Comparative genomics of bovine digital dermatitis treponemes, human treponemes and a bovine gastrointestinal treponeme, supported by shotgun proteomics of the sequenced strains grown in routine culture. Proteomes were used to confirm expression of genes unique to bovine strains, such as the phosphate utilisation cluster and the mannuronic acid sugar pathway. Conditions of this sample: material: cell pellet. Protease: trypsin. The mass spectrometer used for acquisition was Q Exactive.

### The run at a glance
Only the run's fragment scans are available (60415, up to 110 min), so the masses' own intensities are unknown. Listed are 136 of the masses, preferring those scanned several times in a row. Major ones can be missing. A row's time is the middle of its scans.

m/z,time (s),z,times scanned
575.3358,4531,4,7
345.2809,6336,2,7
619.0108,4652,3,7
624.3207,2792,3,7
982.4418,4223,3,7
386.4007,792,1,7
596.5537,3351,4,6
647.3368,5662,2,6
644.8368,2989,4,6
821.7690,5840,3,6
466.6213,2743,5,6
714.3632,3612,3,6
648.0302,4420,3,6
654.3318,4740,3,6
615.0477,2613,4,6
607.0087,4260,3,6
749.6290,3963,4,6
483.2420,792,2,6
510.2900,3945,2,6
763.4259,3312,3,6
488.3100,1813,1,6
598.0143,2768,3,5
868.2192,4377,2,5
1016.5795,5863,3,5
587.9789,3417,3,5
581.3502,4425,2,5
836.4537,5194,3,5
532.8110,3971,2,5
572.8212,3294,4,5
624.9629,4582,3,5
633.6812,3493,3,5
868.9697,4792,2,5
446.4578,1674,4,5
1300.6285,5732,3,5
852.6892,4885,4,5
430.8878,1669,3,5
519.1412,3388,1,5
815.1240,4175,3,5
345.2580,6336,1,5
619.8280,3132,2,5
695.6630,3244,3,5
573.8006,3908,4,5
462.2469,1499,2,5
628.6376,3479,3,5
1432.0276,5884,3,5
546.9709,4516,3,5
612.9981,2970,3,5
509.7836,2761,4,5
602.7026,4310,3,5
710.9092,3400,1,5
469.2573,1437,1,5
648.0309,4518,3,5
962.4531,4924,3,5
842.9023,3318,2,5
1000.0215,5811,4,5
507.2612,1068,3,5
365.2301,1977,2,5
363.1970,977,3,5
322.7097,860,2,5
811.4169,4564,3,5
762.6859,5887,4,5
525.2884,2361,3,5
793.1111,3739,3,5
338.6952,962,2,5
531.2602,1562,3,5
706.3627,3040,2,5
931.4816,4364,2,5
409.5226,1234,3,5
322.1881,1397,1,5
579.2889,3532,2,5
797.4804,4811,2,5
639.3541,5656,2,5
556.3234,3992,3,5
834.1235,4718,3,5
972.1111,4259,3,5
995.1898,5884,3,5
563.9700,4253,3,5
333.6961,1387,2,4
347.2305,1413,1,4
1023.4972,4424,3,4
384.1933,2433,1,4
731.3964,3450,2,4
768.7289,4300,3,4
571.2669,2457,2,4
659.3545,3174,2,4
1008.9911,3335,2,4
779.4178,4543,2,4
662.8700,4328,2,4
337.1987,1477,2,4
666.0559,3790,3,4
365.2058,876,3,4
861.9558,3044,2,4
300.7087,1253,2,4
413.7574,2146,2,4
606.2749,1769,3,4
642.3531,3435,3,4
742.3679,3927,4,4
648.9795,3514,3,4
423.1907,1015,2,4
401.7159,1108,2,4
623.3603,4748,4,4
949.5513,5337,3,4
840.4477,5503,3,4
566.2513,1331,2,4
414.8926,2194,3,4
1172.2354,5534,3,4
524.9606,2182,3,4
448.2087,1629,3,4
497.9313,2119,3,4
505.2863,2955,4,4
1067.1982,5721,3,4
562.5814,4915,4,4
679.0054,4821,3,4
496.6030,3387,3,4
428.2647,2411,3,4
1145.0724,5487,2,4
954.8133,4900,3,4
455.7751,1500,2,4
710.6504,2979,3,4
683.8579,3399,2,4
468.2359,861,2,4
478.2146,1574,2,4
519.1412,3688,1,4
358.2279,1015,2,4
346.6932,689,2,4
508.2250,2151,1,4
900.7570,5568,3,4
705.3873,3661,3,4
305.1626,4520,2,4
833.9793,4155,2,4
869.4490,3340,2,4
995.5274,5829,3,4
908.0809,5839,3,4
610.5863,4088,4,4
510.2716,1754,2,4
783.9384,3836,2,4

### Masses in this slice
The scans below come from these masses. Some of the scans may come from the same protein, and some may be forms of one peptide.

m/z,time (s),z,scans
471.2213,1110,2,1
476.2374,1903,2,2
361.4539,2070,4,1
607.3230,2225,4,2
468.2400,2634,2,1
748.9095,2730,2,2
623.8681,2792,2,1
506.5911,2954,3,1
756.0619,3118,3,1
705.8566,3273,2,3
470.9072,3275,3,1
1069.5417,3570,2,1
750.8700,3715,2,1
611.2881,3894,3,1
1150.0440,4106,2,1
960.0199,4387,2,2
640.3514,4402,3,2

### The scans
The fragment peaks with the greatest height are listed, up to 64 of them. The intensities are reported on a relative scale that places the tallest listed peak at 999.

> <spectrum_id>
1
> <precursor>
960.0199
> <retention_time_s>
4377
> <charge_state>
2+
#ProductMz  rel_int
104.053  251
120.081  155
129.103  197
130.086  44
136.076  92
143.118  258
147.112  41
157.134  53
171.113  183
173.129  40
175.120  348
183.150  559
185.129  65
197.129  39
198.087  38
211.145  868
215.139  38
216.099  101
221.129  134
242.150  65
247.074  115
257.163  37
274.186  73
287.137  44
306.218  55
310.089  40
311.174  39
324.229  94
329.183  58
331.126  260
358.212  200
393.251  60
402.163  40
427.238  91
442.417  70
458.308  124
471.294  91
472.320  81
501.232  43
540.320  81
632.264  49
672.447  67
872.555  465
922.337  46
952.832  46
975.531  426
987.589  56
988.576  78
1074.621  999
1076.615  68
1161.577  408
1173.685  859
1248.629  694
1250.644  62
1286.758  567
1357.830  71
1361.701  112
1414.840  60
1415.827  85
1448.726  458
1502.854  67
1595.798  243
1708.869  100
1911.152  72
Suggested sequence: LPIFSISGEPYNELLAR
ID confidence: 99%
Protein: V-type ATP synthase beta chain (atpB, A0A0B7GT84, Treponema phagedenis)
What each peak is:
mz,ion
120.081,imm. F
136.076,imm. Y
157.134,internal-LA-CO
175.120,y1
183.150,a2
185.129,internal-LA
211.145,b2
306.218,b3-H2O
324.229,b3
358.212,internal-PIF
471.294,b4
472.320,y4
540.320,b5-H2O
975.531,y8
1161.577,y10
1248.629,y11
1361.701,y12
1448.726,y13
1595.798,y14
1708.869,y15

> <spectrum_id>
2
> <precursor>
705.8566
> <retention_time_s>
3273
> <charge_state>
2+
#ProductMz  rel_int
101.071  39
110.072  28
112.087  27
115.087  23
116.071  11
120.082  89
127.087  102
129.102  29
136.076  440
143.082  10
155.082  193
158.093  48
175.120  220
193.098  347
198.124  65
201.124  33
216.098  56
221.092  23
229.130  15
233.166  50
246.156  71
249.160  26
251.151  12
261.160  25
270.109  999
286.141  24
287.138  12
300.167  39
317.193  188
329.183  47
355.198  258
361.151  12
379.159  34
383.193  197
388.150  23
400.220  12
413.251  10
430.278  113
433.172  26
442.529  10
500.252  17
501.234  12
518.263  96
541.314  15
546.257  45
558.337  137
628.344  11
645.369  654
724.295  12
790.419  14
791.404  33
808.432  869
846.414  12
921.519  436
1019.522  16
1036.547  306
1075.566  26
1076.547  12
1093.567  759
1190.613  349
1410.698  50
Suggested sequence: GYPGDLYSQLAAR
ID confidence: 99%
Protein: V-type ATP synthase beta chain (atpB, A0A0B7GT84, Treponema phagedenis)
What each peak is:
mz,ion
101.071,imm. Q
112.087,imm. R-NH3
115.087,internal-AA-CO
127.087,internal-PG-CO
136.076,imm. Y
143.082,internal-AA
155.082,internal-PG
158.093,y1-NH3
175.120,y1
193.098,a2
216.098,internal-SQ
221.092,b2
229.130,y2-NH3
246.156,y2
270.109,internal-PGD
286.141,internal-GDL
300.167,y3-NH3
317.193,y3
329.183,internal-SQL
361.151,internal-YSQ-H2O
379.159,internal-YSQ
383.193,internal-PGDL
400.220,internal-SQLA
413.251,y4-NH3
430.278,y4
433.172,internal-YPGD
541.314,y5-NH3
546.257,internal-PGDLY
558.337,y5
628.344,y6-NH3
645.369,y6
790.419,y7-H2O
791.404,y7-NH3
808.432,y7
921.519,y8
1019.522,y9-NH3
1036.547,y9
1076.547,y10-NH3
1093.567,y10
1190.613,y11
1410.698,p

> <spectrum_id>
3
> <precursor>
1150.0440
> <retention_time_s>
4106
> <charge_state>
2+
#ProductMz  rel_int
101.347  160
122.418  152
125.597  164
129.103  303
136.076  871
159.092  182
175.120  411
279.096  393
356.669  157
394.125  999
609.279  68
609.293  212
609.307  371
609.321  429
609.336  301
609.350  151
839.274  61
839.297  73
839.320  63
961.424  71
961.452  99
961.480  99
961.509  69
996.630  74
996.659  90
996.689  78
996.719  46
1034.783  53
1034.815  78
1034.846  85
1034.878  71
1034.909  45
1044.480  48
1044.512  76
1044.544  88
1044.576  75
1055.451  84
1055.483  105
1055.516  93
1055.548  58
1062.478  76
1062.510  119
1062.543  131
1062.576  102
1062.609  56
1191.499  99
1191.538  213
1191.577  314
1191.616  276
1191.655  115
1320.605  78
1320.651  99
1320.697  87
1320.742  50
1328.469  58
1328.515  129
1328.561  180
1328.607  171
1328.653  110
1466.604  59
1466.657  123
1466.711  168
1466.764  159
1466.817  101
Suggested sequence: YDDYLYFKETLEEAGSLSR
ID confidence: 90%
Protein: V-type ATP synthase beta chain (atpB, A0A0B7GT84, Treponema phagedenis)
What each peak is:
mz,ion
136.076,imm. Y
175.120,y1
279.096,b2
394.125,b3
961.509,y9
1044.544,y10-H2O
1062.543,y10
1191.577,y11
1466.764,y13

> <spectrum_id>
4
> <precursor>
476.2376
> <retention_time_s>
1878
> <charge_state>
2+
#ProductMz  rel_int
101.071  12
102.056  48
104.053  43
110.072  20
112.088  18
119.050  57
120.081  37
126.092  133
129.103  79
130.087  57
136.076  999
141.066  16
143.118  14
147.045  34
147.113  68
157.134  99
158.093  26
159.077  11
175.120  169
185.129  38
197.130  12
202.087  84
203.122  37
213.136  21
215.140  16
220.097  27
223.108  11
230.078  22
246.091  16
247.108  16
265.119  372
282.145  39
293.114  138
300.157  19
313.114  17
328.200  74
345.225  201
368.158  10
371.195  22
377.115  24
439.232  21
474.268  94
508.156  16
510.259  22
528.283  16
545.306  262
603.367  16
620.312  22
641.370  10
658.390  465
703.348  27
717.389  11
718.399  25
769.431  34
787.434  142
Suggested sequence: ALM[Oxidation]DNMIK
ID confidence: 80%
Other possibilities: ALMDNM[Oxidation]IK (confidence 5%)
Protein: V-type ATP synthase beta chain (atpB, A0A0B7GT84, Treponema phagedenis)
What each peak is for the first candidate:
mz,ion
104.053,imm. M
129.103,y1-H2O
130.087,y1-NH3
147.113,y1
157.134,a2
185.129,b2
620.312,y5
703.348,y6-CH4SO

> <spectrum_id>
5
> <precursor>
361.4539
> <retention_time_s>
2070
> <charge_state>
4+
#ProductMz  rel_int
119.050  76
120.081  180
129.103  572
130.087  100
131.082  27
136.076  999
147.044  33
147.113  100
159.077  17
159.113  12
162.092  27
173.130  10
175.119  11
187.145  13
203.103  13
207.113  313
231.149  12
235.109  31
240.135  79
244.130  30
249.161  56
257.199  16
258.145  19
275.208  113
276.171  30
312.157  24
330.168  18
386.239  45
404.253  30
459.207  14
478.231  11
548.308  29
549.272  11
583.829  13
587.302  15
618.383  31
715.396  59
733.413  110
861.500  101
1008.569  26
Suggested sequence: LYASFKDTLEKK
ID confidence: 99%
Protein: V-type ATP synthase beta chain (atpB, A0A0B7GT84, Treponema phagedenis)
What each peak is:
mz,ion
120.081,imm. F
129.103,y1-H2O
130.087,y1-NH3
131.082,internal-AS-CO
136.076,imm. Y
147.113,y1
159.077,internal-AS
207.113,internal-YA-CO
235.109,internal-YA
240.135,internal-EK-H2O
244.130,internal-KD
249.161,a2
257.199,y2-H2O
258.145,internal-EK
275.208,y2
276.171,internal-FK
312.157,internal-DTL-H2O
330.168,internal-DTL
386.239,y3-H2O
404.253,y3
459.207,internal-DTLE
478.231,internal-SFKD
548.308,y9++
583.829,y10++
618.383,y5
715.396,y6-H2O
733.413,y6
861.500,y7
1008.569,y8

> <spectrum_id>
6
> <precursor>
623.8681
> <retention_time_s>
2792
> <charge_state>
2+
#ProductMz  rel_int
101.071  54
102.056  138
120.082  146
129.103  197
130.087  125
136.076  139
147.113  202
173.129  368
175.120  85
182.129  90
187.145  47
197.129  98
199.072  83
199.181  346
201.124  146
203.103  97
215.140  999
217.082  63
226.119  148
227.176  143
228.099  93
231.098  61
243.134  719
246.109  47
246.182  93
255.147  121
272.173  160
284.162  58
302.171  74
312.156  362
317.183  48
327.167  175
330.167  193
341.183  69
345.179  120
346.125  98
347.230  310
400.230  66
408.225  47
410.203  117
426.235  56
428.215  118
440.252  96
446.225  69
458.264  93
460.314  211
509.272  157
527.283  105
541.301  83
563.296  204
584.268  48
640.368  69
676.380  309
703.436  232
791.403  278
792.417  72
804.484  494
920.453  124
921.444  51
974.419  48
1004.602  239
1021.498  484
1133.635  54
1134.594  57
Suggested sequence: IESITGSVITVK
ID confidence: 99%
Protein: V-type ATP synthase beta chain (atpB, A0A0B7GT84, Treponema phagedenis)
What each peak is:
mz,ion
102.056,imm. E
129.103,y1-H2O
130.087,y1-NH3
147.113,y1
173.129,internal-SI-CO
199.072,internal-ES-H2O
201.124,internal-SI
215.140,a2
217.082,internal-ES
228.099,internal-TGS-H2O
243.134,b2
246.109,internal-TGS
246.182,y2
302.171,a3
312.156,b3-H2O
330.167,b3
345.179,internal-TGSV
347.230,y3
460.314,y4
703.436,y7
804.484,y8
1004.602,y10
1133.635,y11
Probably co-isolated: LLTEDIYQPR, charge 2, m/z 624.34; its peaks: y1 175.120, b2 227.176, y2 272.173, y3 400.230, y4 563.296, y5 676.380, y6 791.403, y7 920.453, y8 1021.498

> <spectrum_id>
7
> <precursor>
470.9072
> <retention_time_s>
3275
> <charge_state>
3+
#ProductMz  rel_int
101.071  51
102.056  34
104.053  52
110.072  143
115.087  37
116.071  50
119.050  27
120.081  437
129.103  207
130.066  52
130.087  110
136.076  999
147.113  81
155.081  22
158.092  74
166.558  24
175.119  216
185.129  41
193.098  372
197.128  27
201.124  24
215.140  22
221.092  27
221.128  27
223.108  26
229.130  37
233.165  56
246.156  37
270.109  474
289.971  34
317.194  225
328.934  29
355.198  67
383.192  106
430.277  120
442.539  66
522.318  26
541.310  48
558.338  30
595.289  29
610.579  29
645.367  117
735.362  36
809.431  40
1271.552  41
Same neutral mass as scan 2, in a different charge state and at about the same time. The peaks in common include scan 2's b2, y1, y2, y3, y4, y5 and y6.
Suggested sequence: GYPGDLYSQLAAR
ID confidence: 99%
Protein: V-type ATP synthase beta chain (atpB, A0A0B7GT84, Treponema phagedenis)
What each peak is:
mz,ion
101.071,imm. Q
136.076,imm. Y
155.081,internal-PG
158.092,y1-NH3
175.119,y1
185.129,internal-LA
193.098,a2
221.092,b2
229.130,y2-NH3
246.156,y2
270.109,internal-PGD
317.194,y3
383.192,internal-PGDL
430.277,y4
541.310,y5-NH3
558.338,y5
645.367,y6

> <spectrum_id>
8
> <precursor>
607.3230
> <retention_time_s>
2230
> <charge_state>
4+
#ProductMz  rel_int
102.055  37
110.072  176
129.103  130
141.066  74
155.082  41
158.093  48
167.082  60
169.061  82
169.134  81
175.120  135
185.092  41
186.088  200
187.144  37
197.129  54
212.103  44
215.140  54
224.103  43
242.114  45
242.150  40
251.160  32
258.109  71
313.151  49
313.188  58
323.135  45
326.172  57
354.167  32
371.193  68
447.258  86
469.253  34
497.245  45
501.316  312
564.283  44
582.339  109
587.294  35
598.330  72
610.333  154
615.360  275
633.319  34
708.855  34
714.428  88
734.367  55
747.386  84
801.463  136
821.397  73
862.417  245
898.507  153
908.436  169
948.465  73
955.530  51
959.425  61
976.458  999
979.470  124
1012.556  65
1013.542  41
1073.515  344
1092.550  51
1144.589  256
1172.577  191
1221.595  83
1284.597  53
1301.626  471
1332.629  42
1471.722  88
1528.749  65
Suggested sequence: DRGPALHDNPVELGGPSVNPTKR
ID confidence: 98%
Protein: V-type ATP synthase beta chain (atpB, A0A0B7GT84, Treponema phagedenis)
What each peak is:
mz,ion
102.055,imm. E
110.072,imm. H
155.082,internal-GP
158.093,y1-NH3
167.082,internal-PS-H2O
169.134,internal-PV-CO
175.120,y1
185.092,internal-PS
197.129,internal-PV
212.103,internal-NP
224.103,internal-GPS-H2O
242.114,internal-GPS
251.160,y4++
313.151,internal-NPT
326.172,internal-PVE
469.253,a5
497.245,b5
501.316,y4
582.339,a6
598.330,y5-NH3
610.333,b6
615.360,y5
714.428,y6
747.386,b7
801.463,y7
862.417,b8
898.507,y8
948.465,a9
955.530,y9
959.425,b9-NH3
976.458,b9
1012.556,y10
1073.515,b10
1144.589,a11
1172.577,b11
1284.597,b12-NH3
1301.626,b12
1471.722,b14
1528.749,b15

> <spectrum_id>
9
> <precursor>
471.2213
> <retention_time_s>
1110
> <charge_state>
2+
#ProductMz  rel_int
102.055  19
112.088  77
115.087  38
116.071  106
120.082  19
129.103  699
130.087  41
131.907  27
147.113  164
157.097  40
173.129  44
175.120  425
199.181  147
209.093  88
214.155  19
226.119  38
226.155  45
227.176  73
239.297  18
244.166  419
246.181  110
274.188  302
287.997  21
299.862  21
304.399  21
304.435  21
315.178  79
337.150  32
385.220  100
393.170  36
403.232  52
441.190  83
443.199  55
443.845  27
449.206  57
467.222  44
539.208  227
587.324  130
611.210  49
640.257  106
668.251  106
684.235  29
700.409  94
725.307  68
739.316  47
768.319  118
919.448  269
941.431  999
Suggested sequence: GVSTGDEVR and a sodium ion in place of a proton (+21.982 Da), position not fixed by the fragments
ID confidence: 90%
Protein: V-type ATP synthase beta chain (atpB, A0A0B7GT84, Treponema phagedenis)
What each peak is:
mz,ion
102.055,imm. E
112.088,imm. R-NH3
129.103,a2
157.097,b2
175.120,y1
226.119,b3-H2O
274.188,y2
385.220,y3-H2O
393.170,y7++
403.232,y3
539.208,b6
640.257,a7
668.251,b7
768.319,y7-NH3
941.431,p

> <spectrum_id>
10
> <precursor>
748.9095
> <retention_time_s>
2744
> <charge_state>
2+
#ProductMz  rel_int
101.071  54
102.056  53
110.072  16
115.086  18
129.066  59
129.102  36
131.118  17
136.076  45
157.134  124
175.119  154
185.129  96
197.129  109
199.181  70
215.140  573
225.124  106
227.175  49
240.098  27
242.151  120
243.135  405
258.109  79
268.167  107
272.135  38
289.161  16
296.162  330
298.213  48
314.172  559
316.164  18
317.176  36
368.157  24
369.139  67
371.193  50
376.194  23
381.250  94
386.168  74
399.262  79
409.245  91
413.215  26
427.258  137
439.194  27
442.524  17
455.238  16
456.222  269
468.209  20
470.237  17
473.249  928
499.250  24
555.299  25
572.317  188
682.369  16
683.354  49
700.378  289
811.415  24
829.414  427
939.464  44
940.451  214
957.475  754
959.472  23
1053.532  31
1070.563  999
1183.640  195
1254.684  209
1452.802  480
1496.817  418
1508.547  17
Suggested sequence: EIAIIQEQVPSNR
ID confidence: 99%
Protein: V-type ATP synthase beta chain (atpB, A0A0B7GT84, Treponema phagedenis)
What each peak is:
mz,ion
101.071,imm. Q
102.056,a1
157.134,internal-IA-CO
175.119,y1
185.129,internal-IA
197.129,internal-VP
199.181,internal-II-CO
215.140,a2
225.124,b2-H2O
227.175,internal-II
240.098,internal-QE-H2O
242.151,internal-IQ
243.135,b2
258.109,internal-QE
272.135,y2-NH3
289.161,y2
296.162,b3-H2O
298.213,internal-IAI
314.172,b3
368.157,internal-QEQ-H2O
371.193,internal-IQE
376.194,y3
386.168,internal-QEQ
399.262,a4
409.245,b4-H2O
427.258,b4
455.238,y4-H2O
456.222,y4-NH3
470.237,y8-H2O++
473.249,y4
499.250,internal-IQEQ
572.317,y5
682.369,y6-H2O
683.354,y6-NH3
700.378,y6
811.415,y7-H2O
829.414,y7
939.464,y8-H2O
940.451,y8-NH3
957.475,y8
1053.532,y9-NH3
1070.563,y9
1183.640,y10
1254.684,y11
1496.817,p

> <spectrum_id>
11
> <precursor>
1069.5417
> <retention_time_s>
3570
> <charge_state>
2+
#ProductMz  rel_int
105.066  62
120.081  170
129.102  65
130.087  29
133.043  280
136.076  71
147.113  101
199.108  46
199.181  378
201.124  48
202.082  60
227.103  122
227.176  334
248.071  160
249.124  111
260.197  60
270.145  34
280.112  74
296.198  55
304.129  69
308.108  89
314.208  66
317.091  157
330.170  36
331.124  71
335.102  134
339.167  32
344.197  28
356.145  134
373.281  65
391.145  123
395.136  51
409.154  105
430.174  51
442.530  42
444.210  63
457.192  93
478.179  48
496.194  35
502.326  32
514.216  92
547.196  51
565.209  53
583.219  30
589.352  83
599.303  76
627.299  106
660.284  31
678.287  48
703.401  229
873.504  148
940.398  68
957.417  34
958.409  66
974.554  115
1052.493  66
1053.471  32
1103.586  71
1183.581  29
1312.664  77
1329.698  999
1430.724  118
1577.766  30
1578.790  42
Suggested sequence: ILSSC[Carbamidomethyl]FTPEETGINSELIK
ID confidence: 99%
Protein: V-type ATP synthase beta chain (atpB, A0A0B7GT84, Treponema phagedenis)
What each peak is:
mz,ion
120.081,imm. F
129.102,y1-H2O
130.087,y1-NH3
133.043,imm. C(cam)
147.113,y1
199.108,internal-TP
199.181,a2
201.124,internal-LS
202.082,internal-NS
227.103,internal-PE
227.176,b2
248.071,internal-SC[Carbamidomethyl]
249.124,internal-FT
260.197,y2
280.112,internal-C[Carbamidomethyl]F-CO
296.198,b3-H2O
308.108,internal-C[Carbamidomethyl]F
314.208,b3
317.091,internal-SSC[Carbamidomethyl]-H2O
331.124,internal-NSE
335.102,internal-SSC[Carbamidomethyl]
356.145,internal-PEE
373.281,y3
391.145,internal-C[Carbamidomethyl]FT-H2O
395.136,internal-SC[Carbamidomethyl]F
409.154,internal-C[Carbamidomethyl]FT
444.210,internal-INSE
457.192,internal-TPEE
502.326,y4
514.216,internal-PEETG
589.352,y5
627.299,internal-PEETGI
703.401,y6
873.504,y8
974.554,y9
1103.586,y10
1312.664,y12-NH3
1329.698,y12
1430.724,y13

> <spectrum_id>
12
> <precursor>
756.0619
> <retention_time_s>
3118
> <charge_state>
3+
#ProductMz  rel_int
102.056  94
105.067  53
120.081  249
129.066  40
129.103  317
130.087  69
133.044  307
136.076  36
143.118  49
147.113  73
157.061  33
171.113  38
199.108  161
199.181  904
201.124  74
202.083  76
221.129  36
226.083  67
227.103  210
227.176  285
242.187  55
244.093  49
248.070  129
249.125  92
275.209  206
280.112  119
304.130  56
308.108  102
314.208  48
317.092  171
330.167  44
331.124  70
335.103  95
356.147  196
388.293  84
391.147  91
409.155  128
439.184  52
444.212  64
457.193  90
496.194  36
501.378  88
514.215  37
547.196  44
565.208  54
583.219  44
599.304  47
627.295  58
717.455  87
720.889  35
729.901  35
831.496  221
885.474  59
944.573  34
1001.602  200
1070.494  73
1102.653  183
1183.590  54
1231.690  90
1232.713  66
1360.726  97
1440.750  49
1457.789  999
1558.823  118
Compared with scan 11, the neutral mass is about 128.10 Da heavier. Recurring here: that scan's b2, b3 and y1. Shifted by that mass: that scan's y2 to 388.293 (y3 here), y3 to 501.378 (y4 here), y5 to 717.455 (y6 here), y6 to 831.496 (y7 here), y8 to 1001.602 (y9 here).
Suggested sequence: ILSSC[Carbamidomethyl]FTPEETGINSELIKK
ID confidence: 99%
Protein: V-type ATP synthase beta chain (atpB, A0A0B7GT84, Treponema phagedenis)
What each peak is:
mz,ion
102.056,imm. E
120.081,imm. F
129.103,y1-H2O
130.087,y1-NH3
133.044,imm. C(cam)
143.118,internal-GI-CO
147.113,y1
171.113,internal-GI
199.108,internal-TP
199.181,a2
201.124,internal-LS
202.083,internal-NS
221.129,internal-FT-CO
227.103,internal-PE
227.176,b2
242.187,internal-IK
248.070,internal-SC[Carbamidomethyl]
249.125,internal-FT
275.209,y2
280.112,internal-C[Carbamidomethyl]F-CO
308.108,internal-C[Carbamidomethyl]F
314.208,b3
317.092,internal-SSC[Carbamidomethyl]-H2O
330.167,internal-SEL
331.124,internal-NSE
335.103,internal-SSC[Carbamidomethyl]
356.147,internal-PEE
388.293,y3
391.147,internal-C[Carbamidomethyl]FT-H2O
409.155,internal-C[Carbamidomethyl]FT
444.212,internal-INSE
457.193,internal-TPEE
501.378,y4
514.215,internal-PEETG
717.455,y6
720.889,y13-NH3++
831.496,y7
944.573,y8
1001.602,y9
1102.653,y10
1231.690,y11
1360.726,y12
1440.750,y13-NH3
1457.789,y13

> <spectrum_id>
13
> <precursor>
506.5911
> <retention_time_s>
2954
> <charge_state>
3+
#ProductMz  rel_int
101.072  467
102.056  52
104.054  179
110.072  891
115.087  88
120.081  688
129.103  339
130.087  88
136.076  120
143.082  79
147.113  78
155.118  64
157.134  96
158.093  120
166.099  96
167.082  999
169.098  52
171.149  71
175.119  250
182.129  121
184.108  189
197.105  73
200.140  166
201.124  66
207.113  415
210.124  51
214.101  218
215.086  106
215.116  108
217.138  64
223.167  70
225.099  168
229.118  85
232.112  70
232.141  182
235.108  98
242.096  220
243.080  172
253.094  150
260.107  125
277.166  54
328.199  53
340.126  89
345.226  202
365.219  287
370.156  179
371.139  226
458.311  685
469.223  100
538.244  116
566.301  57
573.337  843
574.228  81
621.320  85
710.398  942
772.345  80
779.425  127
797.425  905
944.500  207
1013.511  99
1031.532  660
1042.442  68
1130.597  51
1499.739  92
Suggested sequence: QMQVSFSHDLLGR
ID confidence: 99%
Protein: V-type ATP synthase beta chain (atpB, A0A0B7GT84, Treponema phagedenis)
What each peak is:
mz,ion
101.072,a1
104.054,imm. M
110.072,imm. H
120.081,imm. F
158.093,y1-NH3
175.119,y1
197.105,internal-SH-CO
201.124,internal-DL-CO
207.113,internal-SF-CO
215.116,y2-NH3
225.099,internal-SH
229.118,internal-DL
232.112,a2
232.141,y2
235.108,internal-SF
242.096,b2-H2O
243.080,b2-NH3
253.094,internal-HD
260.107,b2
328.199,y3-NH3
340.126,internal-SHD
345.226,y3
370.156,b3-H2O
371.139,b3-NH3
458.311,y4
469.223,b4-H2O
573.337,y5
621.320,y11-NH3++
710.398,y6
779.425,y7-H2O
797.425,y7
944.500,y8
1013.511,y9-H2O
1031.532,y9
1042.442,b9-H2O
1130.597,y10

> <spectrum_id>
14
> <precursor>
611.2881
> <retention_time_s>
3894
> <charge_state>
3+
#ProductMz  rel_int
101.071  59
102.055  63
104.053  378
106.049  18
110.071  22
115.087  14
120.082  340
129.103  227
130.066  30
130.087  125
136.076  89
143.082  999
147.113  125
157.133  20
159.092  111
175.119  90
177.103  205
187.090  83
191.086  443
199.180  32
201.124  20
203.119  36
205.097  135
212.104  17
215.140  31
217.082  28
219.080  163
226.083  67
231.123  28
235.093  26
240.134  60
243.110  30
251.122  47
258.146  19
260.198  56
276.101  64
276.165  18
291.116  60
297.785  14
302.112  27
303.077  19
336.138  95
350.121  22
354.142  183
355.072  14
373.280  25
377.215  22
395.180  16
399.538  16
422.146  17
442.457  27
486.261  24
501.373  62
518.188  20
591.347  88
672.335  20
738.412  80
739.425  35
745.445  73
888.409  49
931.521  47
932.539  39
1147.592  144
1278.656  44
Suggested sequence: SMGFMMSEWDEKLLK
ID confidence: 99%
Protein: V-type ATP synthase beta chain (atpB, A0A0B7GT84, Treponema phagedenis)
What each peak is:
mz,ion
102.055,imm. E
104.053,imm. M
120.082,imm. F
129.103,y1-H2O
130.087,y1-NH3
147.113,y1
159.092,imm. W
191.086,a2
219.080,b2
260.198,y2
276.101,b3
336.138,internal-MGF
350.121,internal-MMS
373.280,y3
501.373,y4
518.188,internal-SEWD
745.445,y6
931.521,y7
1147.592,y9
1278.656,y10

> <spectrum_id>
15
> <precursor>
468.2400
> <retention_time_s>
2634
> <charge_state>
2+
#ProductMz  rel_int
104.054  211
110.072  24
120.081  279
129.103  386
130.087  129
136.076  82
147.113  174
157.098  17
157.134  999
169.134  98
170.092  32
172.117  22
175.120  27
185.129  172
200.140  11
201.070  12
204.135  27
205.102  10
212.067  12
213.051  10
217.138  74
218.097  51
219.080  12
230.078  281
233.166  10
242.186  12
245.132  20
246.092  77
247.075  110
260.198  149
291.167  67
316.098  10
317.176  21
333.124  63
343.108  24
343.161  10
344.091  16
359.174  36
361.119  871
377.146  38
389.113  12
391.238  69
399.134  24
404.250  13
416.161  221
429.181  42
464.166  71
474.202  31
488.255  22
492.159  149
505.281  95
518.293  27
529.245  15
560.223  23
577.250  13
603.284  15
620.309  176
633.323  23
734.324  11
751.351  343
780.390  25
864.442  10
Suggested sequence: ALMDNMIK
ID confidence: 99%
Protein: V-type ATP synthase beta chain (atpB, A0A0B7GT84, Treponema phagedenis)
What each peak is:
mz,ion
104.054,imm. M
129.103,y1-H2O
130.087,y1-NH3
147.113,y1
157.134,a2
185.129,b2
217.138,internal-LM-CO
218.097,internal-NM-CO
219.080,internal-MD-CO
230.078,internal-DN
242.186,y2-H2O
245.132,internal-LM
246.092,internal-NM
247.075,internal-MD
260.198,y2
359.174,internal-NMI
361.119,internal-MDN
391.238,y3
474.202,internal-LMDN
488.255,y4-NH3
492.159,internal-MDNM
505.281,y4
603.284,y5-NH3
620.309,y5
734.324,y6-NH3
751.351,y6
864.442,y7
Probably co-isolated: GVFDNLSGK, charge 2, m/z 468.74; its peaks: b2 157.098, y2 204.135, y3 291.167, y4 404.250, y5 518.293, y6 633.323, y7 780.390

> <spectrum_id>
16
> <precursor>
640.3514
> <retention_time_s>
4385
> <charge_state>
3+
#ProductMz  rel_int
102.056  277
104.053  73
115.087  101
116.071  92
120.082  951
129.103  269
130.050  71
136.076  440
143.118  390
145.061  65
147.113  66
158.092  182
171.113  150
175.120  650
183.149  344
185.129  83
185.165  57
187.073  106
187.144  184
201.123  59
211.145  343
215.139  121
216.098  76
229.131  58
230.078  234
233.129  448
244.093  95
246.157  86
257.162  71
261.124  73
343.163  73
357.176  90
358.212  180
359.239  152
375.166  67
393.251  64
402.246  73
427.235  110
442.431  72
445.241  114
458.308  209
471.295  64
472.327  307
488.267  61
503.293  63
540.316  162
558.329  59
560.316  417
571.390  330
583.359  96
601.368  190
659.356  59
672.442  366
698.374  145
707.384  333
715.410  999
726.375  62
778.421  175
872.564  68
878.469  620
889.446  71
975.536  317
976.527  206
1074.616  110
The same neutral mass as scan 1, at another charge and at about the same time. Recurring here: that scan's b2, b4, y1, y4 and y8.
Suggested sequence: LPIFSISGEPYNELLAR
ID confidence: 99%
Protein: V-type ATP synthase beta chain (atpB, A0A0B7GT84, Treponema phagedenis)
What each peak is:
mz,ion
102.056,imm. E
120.082,imm. F
136.076,imm. Y
145.061,internal-SG
158.092,y1-NH3
175.120,y1
183.149,a2
185.129,internal-LA
187.073,internal-GE
201.123,internal-SI
211.145,b2
216.098,internal-NE-CO
229.131,y2-NH3
233.129,internal-PY-CO
244.093,internal-NE
246.157,y2
261.124,internal-PY
357.176,internal-NEL
358.212,y6++
359.239,y3
375.166,internal-PYN
471.295,b4
472.327,y4
488.267,y8++
540.316,b5-H2O
558.329,b5
583.359,y5-H2O
601.368,y5
698.374,y6-NH3
715.410,y6
878.469,y7
975.536,y8
Probably co-isolated: NDLKELEDRFYQNLAFGTGGLR, charge 4, m/z 639.83; its peaks: b2 230.078, b3 343.163, y4 402.246, y5 503.293, y6 560.316, y7 707.384, y8 778.421

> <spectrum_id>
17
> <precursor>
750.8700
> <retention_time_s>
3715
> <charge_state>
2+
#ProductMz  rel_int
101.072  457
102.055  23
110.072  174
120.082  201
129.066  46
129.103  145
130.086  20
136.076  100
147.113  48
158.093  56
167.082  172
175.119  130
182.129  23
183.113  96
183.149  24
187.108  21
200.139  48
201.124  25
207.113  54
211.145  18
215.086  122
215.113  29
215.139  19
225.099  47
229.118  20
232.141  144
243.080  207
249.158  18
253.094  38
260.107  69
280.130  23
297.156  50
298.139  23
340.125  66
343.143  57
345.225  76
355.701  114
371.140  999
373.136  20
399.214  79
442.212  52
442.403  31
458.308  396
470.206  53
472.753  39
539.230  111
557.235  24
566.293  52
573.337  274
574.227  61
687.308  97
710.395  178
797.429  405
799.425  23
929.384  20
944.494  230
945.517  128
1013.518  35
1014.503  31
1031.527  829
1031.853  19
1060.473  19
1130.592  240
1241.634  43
Relative to scan 13, the neutral mass is about 17.03 Da lighter. Shared peaks include that scan's y3, y4, y5, y6, y7, y8, y9 and y10. Shifted by that mass: scan 13's b2 to 243.080.
Suggested sequence: [Gln->pyro-Glu]-QMQVSFSHDLLGR
ID confidence: 99%
Protein: V-type ATP synthase beta chain (atpB, A0A0B7GT84, Treponema phagedenis)
What each peak is:
mz,ion
101.072,imm. Q
110.072,imm. H
120.082,imm. F
158.093,y1-NH3
175.119,y1
187.108,internal-VS
201.124,internal-DL-CO
215.086,a2
215.113,y2-NH3
225.099,internal-SH
229.118,internal-DL
232.141,y2
243.080,b2
253.094,internal-HD
260.107,internal-MQ
340.125,internal-SHD
343.143,a3
345.225,y3
355.701,y6++
371.140,b3
399.214,y7++
442.212,a4
458.308,y4
470.206,b4
472.753,y8++
539.230,b5-H2O
557.235,b5
573.337,y5
710.395,y6
797.429,y7
944.494,y8
1013.518,y9-H2O
1014.503,y9-NH3
1031.527,y9
1130.592,y10
1241.634,y11-NH3

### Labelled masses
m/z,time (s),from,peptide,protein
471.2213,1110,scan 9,GVSTGDEVR + a sodium ion in place of a proton (+21.982 Da) (site open),atpB
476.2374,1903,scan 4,ALM[Oxidation]DNMIK (site uncertain),atpB
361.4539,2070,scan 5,LYASFKDTLEKK,atpB
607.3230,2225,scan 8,DRGPALHDNPVELGGPSVNPTKR,atpB
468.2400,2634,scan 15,ALMDNMIK,atpB
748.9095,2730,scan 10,EIAIIQEQVPSNR,atpB
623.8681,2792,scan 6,IESITGSVITVK,atpB
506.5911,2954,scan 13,QMQVSFSHDLLGR,atpB
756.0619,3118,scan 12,ILSSC[Carbamidomethyl]FTPEETGINSELIKK,atpB
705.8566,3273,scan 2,GYPGDLYSQLAAR,atpB
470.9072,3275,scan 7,GYPGDLYSQLAAR,atpB
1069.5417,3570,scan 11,ILSSC[Carbamidomethyl]FTPEETGINSELIK,atpB
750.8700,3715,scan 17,[Gln->pyro-Glu]-QMQVSFSHDLLGR,atpB
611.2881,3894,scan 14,SMGFMMSEWDEKLLK,atpB
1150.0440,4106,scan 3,YDDYLYFKETLEEAGSLSR,atpB
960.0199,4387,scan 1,LPIFSISGEPYNELLAR,atpB
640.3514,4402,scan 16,LPIFSISGEPYNELLAR,atpB

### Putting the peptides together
- Scans 1, 2, 3, 4, 5, 6, 7, 8, 9, 10, 11, 12, 13, 14, 15, 16 and 17: 13 peptides of V-type ATP synthase beta chain (atpB, A0A0B7GT84, Treponema phagedenis). These scans cover residues 8-19, 60-68, 73-85, 95-117, 143-159, 178-196, 248-273, 345-379 and 407-426 of its 431 residues.